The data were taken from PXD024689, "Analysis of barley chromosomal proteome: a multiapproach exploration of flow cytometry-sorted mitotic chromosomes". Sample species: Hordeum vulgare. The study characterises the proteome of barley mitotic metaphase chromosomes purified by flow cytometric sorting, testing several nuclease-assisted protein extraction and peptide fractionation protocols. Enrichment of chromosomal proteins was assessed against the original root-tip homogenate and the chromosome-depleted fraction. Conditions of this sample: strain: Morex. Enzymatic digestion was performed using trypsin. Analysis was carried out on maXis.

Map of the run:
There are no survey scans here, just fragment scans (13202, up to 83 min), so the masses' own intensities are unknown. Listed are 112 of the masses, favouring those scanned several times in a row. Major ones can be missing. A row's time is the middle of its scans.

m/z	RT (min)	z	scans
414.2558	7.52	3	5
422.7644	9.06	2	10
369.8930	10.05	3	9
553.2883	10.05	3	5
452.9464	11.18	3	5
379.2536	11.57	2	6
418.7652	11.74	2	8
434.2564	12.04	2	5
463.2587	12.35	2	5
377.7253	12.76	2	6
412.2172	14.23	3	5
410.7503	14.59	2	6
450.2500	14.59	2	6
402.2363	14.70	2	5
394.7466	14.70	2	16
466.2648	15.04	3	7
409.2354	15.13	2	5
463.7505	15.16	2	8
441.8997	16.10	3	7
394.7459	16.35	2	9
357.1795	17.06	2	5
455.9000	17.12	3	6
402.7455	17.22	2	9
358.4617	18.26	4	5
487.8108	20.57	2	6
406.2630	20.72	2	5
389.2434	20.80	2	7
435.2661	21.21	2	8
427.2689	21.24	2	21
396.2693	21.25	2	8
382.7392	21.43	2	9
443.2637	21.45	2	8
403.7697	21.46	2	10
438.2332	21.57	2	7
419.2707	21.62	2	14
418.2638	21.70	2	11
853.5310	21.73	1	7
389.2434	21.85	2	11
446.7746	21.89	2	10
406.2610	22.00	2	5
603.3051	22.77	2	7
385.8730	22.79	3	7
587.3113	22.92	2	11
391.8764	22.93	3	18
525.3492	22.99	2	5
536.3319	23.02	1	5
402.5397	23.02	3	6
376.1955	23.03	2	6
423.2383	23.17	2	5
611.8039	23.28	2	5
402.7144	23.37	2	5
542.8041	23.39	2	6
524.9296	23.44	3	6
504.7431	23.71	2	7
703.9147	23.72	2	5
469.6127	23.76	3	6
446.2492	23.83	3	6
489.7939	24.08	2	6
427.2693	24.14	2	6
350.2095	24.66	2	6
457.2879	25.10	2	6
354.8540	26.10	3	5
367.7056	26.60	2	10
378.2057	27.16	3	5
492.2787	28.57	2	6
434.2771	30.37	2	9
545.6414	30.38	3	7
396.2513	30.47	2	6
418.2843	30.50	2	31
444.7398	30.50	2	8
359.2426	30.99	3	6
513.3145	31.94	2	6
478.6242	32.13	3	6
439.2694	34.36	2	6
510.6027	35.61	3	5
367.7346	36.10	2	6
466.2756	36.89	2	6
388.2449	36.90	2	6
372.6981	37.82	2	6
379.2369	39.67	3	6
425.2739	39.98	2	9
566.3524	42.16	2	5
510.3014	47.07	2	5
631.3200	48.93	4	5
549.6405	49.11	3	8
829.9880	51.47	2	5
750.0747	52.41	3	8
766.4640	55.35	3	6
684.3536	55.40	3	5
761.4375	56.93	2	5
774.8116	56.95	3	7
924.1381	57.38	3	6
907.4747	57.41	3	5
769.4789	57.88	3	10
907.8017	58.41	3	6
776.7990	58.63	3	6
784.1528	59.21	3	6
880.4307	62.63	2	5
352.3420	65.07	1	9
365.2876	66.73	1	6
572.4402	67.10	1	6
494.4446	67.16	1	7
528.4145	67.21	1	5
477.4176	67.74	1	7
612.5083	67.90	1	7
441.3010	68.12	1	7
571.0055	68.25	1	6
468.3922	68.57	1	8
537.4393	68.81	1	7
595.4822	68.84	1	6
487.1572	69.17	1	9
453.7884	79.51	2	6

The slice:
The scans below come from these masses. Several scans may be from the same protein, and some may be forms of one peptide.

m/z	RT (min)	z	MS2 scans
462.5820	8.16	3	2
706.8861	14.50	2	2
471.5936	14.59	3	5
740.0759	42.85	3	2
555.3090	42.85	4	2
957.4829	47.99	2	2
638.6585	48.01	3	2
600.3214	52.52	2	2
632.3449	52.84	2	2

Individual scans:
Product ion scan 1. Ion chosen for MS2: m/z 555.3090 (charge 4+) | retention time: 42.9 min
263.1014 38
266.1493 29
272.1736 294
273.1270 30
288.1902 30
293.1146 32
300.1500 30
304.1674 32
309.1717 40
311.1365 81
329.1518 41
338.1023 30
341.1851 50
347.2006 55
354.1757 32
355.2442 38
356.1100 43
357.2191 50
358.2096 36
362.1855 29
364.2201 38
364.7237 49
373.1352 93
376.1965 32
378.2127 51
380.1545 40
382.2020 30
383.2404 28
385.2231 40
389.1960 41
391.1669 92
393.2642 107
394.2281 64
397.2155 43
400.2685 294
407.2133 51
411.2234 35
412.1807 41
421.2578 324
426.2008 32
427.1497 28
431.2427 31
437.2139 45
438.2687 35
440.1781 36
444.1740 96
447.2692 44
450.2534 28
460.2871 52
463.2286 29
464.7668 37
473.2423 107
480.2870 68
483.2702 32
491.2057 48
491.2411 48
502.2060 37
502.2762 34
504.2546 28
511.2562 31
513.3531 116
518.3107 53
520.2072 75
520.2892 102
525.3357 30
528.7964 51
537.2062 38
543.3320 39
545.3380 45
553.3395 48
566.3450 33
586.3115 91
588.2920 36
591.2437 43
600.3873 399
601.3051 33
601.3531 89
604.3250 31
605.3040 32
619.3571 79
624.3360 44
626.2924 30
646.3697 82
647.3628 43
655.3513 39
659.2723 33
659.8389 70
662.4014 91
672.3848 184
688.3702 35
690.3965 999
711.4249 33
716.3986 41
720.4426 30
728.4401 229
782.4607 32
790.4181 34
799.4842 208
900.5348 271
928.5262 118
Assignments: internal-FD (263.10); y2+ (272.17); y6++ (364.72); internal-DQE (373.14); y3-NH3+ (383.24); b8-H2O++ (385.22); a4+ (393.26); b8++ (394.23); y3+ (400.27); b4+ (421.26); internal-DQEA (444.17); y8++ (464.77); internal-PLFD (473.24); internal-PTAPL (480.29); y4+ (513.35); b5+ (518.31); internal-FDQE (520.21); y9++ (528.80); y10++ (586.31); y5+ (600.39); internal-PLFDQ (601.31); b6-H2O+ (601.35); b6+ (619.36); y11++ (659.84); a7+ (662.40); b7-H2O+ (672.38); b7+ (690.40); y6-NH3+ (711.42); y19+++ (716.40); y6+ (728.44); y7-NH3+ (782.46); y7+ (799.48); b9+ (900.53); y8+ (928.53)
Possible identities:
1) AVLHPTAPLFDQEAQSLKPR (prob. 99%)

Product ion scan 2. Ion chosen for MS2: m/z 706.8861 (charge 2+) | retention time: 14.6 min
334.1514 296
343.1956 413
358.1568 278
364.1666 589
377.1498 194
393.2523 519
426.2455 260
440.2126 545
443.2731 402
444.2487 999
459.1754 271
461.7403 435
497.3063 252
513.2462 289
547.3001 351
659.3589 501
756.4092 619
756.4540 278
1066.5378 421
Assignments: internal-VKD (343.20); y3+ (393.25); b4+ (444.25); internal-HEFV (513.25); y5+ (659.36); y6+ (756.41); y9-H2O+ (1066.54)
Possible identities:
1) TVKDVNPHEFVK (prob. 90%)

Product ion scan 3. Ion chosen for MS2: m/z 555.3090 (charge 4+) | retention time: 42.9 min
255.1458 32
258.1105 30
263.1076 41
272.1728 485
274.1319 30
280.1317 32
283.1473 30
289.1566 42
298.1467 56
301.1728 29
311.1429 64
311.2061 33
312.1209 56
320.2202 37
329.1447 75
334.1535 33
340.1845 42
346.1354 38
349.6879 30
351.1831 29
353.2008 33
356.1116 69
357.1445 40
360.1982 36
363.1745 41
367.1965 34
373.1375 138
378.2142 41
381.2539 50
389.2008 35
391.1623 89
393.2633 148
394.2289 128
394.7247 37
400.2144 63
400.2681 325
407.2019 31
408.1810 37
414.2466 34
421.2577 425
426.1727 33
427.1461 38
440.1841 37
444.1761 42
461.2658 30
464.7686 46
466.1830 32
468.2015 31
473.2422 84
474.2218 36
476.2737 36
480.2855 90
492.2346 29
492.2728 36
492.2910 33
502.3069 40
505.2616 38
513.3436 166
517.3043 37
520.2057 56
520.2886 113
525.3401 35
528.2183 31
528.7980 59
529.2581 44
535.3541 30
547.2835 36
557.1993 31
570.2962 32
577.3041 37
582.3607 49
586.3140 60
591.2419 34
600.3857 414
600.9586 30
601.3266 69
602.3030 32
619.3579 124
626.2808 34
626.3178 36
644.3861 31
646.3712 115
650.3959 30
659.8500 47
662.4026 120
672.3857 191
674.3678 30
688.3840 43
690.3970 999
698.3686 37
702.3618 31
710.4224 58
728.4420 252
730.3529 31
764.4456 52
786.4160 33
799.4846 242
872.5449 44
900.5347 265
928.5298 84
The same precursor as scan 1 and at about the same time. Recurring here: that scan's y5+, y6+, y7+, y8+, y8++, y9++, y10++ and y11++.
Assignments: y2-NH3+ (255.15); internal-QE (258.11); y2+ (272.17); b6-H2O++ (301.17); internal-QEA (329.14); internal-PTAP (367.20); internal-DQE (373.14); internal-FDQ (391.16); a4+ (393.26); b8++ (394.23); y3+ (400.27); b4+ (421.26); internal-DQEA (444.18); y8++ (464.77); internal-PLFD (473.24); internal-PTAPL (480.29); internal-FDQE (520.21); y9-NH3++ (520.29); y9++ (528.80); y10-H2O++ (577.30); y10++ (586.31); y5+ (600.39); b6+ (619.36); y11++ (659.85); a7+ (662.40); b7-H2O+ (672.39); b7+ (690.40); y6+ (728.44); y7+ (799.48); a9+ (872.54); b9+ (900.53); y8+ (928.53)
Possible identities:
1) AVLHPTAPLFDQEAQSLKPR (prob. 99%)

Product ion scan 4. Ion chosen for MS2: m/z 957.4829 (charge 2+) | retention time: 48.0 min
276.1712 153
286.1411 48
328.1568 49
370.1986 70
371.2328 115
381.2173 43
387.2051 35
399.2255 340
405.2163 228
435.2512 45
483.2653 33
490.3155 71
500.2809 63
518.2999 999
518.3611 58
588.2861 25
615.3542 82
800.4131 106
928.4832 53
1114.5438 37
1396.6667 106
Assignments: b2+ (276.17); internal-KEL (371.23); b3-H2O+ (387.21); b3+ (405.22); b4+ (518.30); b5+ (615.35); y5+ (800.41); b8+ (928.48); b10+ (1114.54); y11+ (1396.67)
Possible identities:
1) FKELPPTDADWYYIR (prob. 90%)

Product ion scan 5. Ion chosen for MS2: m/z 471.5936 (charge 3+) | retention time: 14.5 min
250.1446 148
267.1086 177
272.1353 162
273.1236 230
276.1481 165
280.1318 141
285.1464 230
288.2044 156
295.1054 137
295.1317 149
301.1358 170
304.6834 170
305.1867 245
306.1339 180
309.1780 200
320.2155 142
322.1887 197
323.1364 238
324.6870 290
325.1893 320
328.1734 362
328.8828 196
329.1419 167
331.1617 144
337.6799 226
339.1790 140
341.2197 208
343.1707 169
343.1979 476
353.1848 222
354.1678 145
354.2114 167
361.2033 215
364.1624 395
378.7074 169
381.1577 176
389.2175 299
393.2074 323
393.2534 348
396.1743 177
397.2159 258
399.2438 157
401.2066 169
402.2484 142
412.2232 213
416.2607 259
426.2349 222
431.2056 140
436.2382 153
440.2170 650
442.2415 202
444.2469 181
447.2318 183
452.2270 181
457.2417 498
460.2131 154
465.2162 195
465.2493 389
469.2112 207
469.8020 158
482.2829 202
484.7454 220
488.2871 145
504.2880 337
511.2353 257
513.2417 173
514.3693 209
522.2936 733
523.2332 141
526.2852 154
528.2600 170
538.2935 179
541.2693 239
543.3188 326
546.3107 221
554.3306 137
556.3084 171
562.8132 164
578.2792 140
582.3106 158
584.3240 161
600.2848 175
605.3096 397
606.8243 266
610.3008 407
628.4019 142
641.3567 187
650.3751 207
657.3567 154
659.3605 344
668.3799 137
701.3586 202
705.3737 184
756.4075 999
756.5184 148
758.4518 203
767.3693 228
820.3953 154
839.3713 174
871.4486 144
The same neutral mass as scan 2, in a different charge state and at about the same time. Shared peaks include that scan's b4+, y3+, y5+ and y6+.
Assignments: y6++ (378.71); y3+ (393.25); b4-H2O+ (426.23); b4+ (444.25); y4-H2O+ (504.29); y4+ (522.29); b5-NH3+ (526.29); b5+ (543.32); y10++ (606.82); b6+ (657.36); y5+ (659.36); y6+ (756.41)
Possible identities:
1) TVKDVNPHEFVK (prob. 99%)

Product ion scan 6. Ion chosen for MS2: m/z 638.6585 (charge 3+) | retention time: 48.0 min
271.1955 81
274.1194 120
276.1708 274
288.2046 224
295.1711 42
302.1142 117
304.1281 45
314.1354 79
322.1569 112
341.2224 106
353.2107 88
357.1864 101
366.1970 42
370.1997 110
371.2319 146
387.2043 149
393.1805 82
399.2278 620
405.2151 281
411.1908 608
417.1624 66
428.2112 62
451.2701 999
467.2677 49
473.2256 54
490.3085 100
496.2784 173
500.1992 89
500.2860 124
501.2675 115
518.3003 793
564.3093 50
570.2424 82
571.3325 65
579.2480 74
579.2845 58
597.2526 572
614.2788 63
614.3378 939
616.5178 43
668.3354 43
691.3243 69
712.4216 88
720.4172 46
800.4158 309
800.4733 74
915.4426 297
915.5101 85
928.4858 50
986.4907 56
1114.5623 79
The same neutral mass as scan 4, in a different charge state and at about the same time. The peaks in common include that scan's b2+, b3+, b4+, b8+, b10+ and y5+.
Assignments: internal-DW-CO (274.12); b2+ (276.17); y2+ (288.20); internal-DW (302.11); internal-PTD (314.14); internal-KEL (371.23); b3-H2O+ (387.20); b3+ (405.22); internal-PPTD (411.19); y3+ (451.27); a4+ (490.31); internal-PTDAD (500.20); b4-H2O+ (500.29); b4-NH3+ (501.27); b4+ (518.30); internal-PPTDAD (597.25); y4+ (614.34); y5+ (800.42); y6+ (915.44); b8+ (928.49); y7+ (986.49); b10+ (1114.56)
Possible identities:
1) FKELPPTDADWYYIR (prob. 99%)

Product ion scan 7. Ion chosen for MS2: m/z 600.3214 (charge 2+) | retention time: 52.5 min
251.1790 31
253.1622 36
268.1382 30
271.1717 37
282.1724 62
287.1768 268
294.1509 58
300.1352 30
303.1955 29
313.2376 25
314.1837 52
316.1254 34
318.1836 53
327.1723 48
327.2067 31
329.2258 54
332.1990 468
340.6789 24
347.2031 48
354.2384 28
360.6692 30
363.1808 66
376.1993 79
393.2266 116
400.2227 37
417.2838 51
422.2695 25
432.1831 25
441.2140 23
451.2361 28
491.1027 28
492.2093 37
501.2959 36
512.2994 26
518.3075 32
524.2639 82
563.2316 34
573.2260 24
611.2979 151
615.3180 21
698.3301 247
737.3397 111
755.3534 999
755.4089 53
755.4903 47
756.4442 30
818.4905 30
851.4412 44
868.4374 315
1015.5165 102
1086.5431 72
Assignments: b3-H2O+ (314.18); internal-FLG (318.18); b3+ (332.20); y3-NH3+ (376.20); y3+ (393.23); y4+ (524.26); y5+ (611.30); y6+ (698.33); y7-H2O+ (737.34); y7+ (755.35); y8+ (868.44); y9+ (1015.52); y10+ (1086.54)
Possible identities:
1) IAFLGSSMFAR (prob. 99%)

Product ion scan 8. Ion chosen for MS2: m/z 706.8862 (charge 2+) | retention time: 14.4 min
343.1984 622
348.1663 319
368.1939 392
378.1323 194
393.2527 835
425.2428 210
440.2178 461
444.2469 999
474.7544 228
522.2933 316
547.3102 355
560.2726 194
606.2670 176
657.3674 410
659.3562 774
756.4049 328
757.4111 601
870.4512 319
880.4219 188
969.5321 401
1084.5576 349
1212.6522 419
The same precursor as scan 2 and at about the same time. Recurring here: that scan's b4+, y3+, y5+ and y6+.
Assignments: internal-VKD (343.20); y3+ (393.25); b4+ (444.25); y4+ (522.29); b6+ (657.37); y5+ (659.36); y6+ (756.40); y7+ (870.45); y8+ (969.53); y9+ (1084.56); y10+ (1212.65)
Possible identities:
1) TVKDVNPHEFVK (prob. 99%)

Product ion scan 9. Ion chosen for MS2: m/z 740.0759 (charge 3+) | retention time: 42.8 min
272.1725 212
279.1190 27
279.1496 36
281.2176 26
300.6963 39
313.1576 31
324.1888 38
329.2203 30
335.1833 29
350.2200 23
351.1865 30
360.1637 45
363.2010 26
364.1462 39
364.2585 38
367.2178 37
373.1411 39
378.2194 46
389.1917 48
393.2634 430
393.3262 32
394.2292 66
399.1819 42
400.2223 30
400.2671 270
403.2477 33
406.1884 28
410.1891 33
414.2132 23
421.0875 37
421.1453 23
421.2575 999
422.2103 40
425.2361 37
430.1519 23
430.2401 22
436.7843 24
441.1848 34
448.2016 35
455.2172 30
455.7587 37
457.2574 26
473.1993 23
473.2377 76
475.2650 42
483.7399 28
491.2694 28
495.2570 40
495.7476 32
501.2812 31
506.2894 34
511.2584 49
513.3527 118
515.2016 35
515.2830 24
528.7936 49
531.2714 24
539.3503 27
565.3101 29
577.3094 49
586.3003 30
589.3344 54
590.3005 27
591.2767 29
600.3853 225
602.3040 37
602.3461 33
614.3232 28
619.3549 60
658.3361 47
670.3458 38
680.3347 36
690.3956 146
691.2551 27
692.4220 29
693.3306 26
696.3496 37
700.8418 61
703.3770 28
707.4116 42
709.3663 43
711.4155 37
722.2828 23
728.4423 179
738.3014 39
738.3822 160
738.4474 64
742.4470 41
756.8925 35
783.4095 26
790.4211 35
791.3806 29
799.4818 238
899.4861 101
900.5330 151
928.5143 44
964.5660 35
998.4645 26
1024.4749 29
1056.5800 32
Same neutral mass as scan 1, at another charge and at about the same time. Shared peaks include scan 1's y2+, y3+, y4+, y5+, y6+, y7+, y8+ and y9++.
Assignments: y2+ (272.17); y5++ (300.70); internal-SLK (329.22); internal-VLH (350.22); a4+ (393.26); b8++ (394.23); internal-AQSL (400.22); y3+ (400.27); b4-H2O+ (403.25); b4+ (421.26); y8-H2O++ (455.76); internal-PLFD (473.24); y4+ (513.35); y9++ (528.79); y10-H2O++ (577.31); y5+ (600.39); b6+ (619.35); b7+ (690.40); y6-NH3+ (711.42); y6+ (728.44); y7+ (799.48); y16++ (899.49); b9+ (900.53); y8+ (928.51); y9+ (1056.58)
Possible identities:
1) AVLHPTAPLFDQEAQSLKPR (prob. 99%)

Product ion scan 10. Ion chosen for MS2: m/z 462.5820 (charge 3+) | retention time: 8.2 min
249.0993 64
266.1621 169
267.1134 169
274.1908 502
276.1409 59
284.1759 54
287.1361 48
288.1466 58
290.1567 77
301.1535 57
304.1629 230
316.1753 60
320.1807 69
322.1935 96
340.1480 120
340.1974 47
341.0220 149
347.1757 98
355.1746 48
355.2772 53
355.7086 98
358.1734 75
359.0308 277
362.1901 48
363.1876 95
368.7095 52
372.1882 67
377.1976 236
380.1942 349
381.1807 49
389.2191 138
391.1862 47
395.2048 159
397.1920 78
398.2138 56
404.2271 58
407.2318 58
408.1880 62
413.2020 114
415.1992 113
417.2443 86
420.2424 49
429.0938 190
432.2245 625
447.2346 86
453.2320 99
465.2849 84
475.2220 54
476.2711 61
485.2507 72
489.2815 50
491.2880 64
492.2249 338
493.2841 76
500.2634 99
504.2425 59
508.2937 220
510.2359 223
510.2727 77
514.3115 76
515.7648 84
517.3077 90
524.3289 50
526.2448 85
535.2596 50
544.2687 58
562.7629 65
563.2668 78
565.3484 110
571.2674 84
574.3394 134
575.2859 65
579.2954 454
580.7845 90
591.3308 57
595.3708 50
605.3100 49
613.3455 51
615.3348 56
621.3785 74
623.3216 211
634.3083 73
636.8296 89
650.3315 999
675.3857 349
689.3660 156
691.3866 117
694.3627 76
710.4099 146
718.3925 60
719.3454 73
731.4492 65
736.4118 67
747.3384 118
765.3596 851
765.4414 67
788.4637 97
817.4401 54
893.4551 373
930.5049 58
Assignments: none
Possible identities: no reliable match

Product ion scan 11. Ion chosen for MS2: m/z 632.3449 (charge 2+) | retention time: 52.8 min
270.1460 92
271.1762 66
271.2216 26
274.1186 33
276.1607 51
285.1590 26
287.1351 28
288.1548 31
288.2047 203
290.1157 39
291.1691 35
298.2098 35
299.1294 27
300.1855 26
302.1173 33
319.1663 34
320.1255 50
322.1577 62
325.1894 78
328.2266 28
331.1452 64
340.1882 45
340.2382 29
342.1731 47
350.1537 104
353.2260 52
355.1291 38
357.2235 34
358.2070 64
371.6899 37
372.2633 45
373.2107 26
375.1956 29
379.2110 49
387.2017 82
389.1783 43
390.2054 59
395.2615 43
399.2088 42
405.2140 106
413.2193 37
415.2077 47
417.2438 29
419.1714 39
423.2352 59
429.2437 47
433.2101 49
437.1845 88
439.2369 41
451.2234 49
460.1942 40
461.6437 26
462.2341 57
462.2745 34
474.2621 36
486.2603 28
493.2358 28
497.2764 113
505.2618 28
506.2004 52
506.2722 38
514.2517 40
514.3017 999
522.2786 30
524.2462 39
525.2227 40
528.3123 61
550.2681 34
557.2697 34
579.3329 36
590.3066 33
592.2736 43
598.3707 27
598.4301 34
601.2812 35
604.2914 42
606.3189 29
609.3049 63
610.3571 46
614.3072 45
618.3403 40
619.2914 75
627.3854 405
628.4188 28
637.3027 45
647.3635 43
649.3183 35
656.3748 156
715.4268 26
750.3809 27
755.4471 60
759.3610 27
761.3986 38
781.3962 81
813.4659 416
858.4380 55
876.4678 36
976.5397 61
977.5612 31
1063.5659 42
Assignments: b3-H2O+ (270.15); y2-NH3+ (271.18); b3+ (288.15); y2+ (288.20); internal-YW-CO (322.16); internal-LPE (340.19); internal-YW (350.15); y3+ (417.24); internal-SYW-H2O (419.17); b4-H2O+ (433.21); internal-SYW (437.18); b4+ (451.22); y4-NH3+ (497.28); y4+ (514.30); internal-SYWL (550.27); a5+ (609.30); y5-NH3+ (610.36); b5-H2O+ (619.29); y5+ (627.39); b5+ (637.30); b6+ (750.38); y6+ (813.47); y7+ (976.54); y8+ (1063.57)
Possible identities:
1) LSSYWLPELR (prob. 99%)

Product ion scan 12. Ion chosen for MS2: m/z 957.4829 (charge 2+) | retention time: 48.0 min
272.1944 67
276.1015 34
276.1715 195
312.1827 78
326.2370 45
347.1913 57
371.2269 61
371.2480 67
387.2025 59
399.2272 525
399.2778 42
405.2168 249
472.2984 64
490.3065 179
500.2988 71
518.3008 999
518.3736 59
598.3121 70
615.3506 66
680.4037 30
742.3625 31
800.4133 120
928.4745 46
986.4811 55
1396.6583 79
The same precursor as scan 4 and at about the same time. Recurring here: that scan's b2+, b3+, b4+, b5+, b8+, y5+ and y11+.
Assignments: b2+ (276.17); b3-H2O+ (387.20); b3+ (405.22); a4+ (490.31); b4+ (518.30); b5+ (615.35); y5+ (800.41); b8+ (928.47); y7+ (986.48); y11+ (1396.66)
Possible identities:
1) FKELPPTDADWYYIR (prob. 90%)

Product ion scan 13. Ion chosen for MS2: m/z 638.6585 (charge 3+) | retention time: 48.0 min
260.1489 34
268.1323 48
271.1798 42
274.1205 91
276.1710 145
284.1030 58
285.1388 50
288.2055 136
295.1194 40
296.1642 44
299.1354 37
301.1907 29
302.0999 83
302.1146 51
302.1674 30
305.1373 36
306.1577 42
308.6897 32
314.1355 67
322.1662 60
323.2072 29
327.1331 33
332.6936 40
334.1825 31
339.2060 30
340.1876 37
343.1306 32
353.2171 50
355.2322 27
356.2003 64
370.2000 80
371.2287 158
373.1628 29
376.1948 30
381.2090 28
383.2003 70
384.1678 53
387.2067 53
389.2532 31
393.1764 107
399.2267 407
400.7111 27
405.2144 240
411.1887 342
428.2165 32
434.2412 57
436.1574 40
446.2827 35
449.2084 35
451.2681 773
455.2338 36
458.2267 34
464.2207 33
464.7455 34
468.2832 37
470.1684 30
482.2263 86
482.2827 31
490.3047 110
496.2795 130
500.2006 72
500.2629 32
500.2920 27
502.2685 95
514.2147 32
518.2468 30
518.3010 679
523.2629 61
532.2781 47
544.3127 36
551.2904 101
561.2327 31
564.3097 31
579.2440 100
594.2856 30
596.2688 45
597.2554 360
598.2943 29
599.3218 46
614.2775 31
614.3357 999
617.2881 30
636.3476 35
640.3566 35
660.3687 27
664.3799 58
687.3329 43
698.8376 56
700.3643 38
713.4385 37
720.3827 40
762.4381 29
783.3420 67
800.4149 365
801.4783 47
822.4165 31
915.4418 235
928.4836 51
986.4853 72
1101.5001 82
The same precursor as scan 6 and at about the same time. The peaks in common include that scan's b4+, b8+, y2+, y3+, y4+, y5+, y6+ and y7+.
Assignments: y2-NH3+ (271.18); internal-DW-CO (274.12); b2+ (276.17); y2+ (288.21); internal-PPT (296.16); internal-DAD (302.10); internal-DW (302.11); internal-PTD (314.14); internal-ELP (340.19); internal-KEL (371.23); b3-H2O+ (387.21); y5++ (400.71); b3+ (405.21); internal-PPTD (411.19); y3-NH3+ (434.24); y3+ (451.27); y6++ (458.23); b8++ (464.75); internal-KELP (468.28); internal-PPTDA (482.23); a4+ (490.30); internal-PTDAD (500.20); b9++ (500.26); b4-H2O+ (500.29); b4+ (518.30); internal-PPTDAD (597.26); y4+ (614.34); y11++ (698.84); y5+ (800.41); y6+ (915.44); b8+ (928.48); y7+ (986.49); y8+ (1101.50)
Possible identities:
1) FKELPPTDADWYYIR (prob. 99%)

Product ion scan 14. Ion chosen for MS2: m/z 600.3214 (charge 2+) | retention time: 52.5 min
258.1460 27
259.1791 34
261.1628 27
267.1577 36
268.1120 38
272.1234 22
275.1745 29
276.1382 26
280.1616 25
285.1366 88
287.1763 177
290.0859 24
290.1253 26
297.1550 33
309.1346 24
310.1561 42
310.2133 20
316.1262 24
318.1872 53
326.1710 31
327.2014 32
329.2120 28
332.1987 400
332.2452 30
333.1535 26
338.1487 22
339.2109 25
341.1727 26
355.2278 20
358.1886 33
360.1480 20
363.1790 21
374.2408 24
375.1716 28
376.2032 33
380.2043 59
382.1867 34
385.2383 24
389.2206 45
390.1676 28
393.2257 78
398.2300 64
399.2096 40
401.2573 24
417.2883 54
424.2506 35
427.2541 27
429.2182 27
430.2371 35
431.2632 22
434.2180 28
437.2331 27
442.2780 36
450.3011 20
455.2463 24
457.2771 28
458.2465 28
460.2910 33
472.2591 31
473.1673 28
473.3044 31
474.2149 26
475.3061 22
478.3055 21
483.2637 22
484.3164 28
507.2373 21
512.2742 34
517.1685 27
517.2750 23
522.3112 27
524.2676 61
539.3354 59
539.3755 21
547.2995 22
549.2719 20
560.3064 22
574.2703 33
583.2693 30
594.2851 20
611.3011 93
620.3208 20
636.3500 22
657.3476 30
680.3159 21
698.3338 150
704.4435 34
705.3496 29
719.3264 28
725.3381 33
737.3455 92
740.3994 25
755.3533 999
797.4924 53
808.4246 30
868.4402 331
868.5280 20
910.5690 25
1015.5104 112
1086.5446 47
The same precursor as scan 7 and at about the same time. Recurring here: that scan's y3+, y4+, y5+, y6+, y7+, y8+, y9+ and y10+.
Assignments: internal-LGS (258.15); internal-FL (261.16); b3+ (332.20); y3-NH3+ (376.20); internal-AFLG (389.22); y3+ (393.23); y4-NH3+ (507.24); y4+ (524.27); y5+ (611.30); y6-H2O+ (680.32); y6+ (698.33); y7-H2O+ (737.35); y7+ (755.35); y8+ (868.44); y9+ (1015.51); y10+ (1086.54)
Possible identities:
1) IAFLGSSMFAR (prob. 99%)

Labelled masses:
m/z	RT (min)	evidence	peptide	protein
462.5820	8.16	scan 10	unlabelled	-
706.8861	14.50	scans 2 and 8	TVKDVNPHEFVK	Predicted protein (F2E598)
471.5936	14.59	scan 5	TVKDVNPHEFVK	Predicted protein (F2E598)
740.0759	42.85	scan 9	AVLHPTAPLFDQEAQSLKPR	Predicted protein (F2DH37)
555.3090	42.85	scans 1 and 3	AVLHPTAPLFDQEAQSLKPR	Predicted protein (F2DH37)
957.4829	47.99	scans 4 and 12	FKELPPTDADWYYIR	Predicted protein (F2E598)
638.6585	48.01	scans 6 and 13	FKELPPTDADWYYIR	Predicted protein (F2E598)
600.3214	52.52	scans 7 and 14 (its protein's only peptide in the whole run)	IAFLGSSMFAR	UGT (rests on one peptide)
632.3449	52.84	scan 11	LSSYWLPELR	Predicted protein (F2DH37)

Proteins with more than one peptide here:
- Scans 1, 3, 9 and 11: 2 peptides of Predicted protein (F2DH37). These scans cover residues 185-194 and 257-276 of its 725 residues.
- Scans 2, 4, 5, 6, 8, 12 and 13: 2 peptides of Predicted protein (F2E598). These scans cover residues 18-29 and 55-69 of its 155 residues.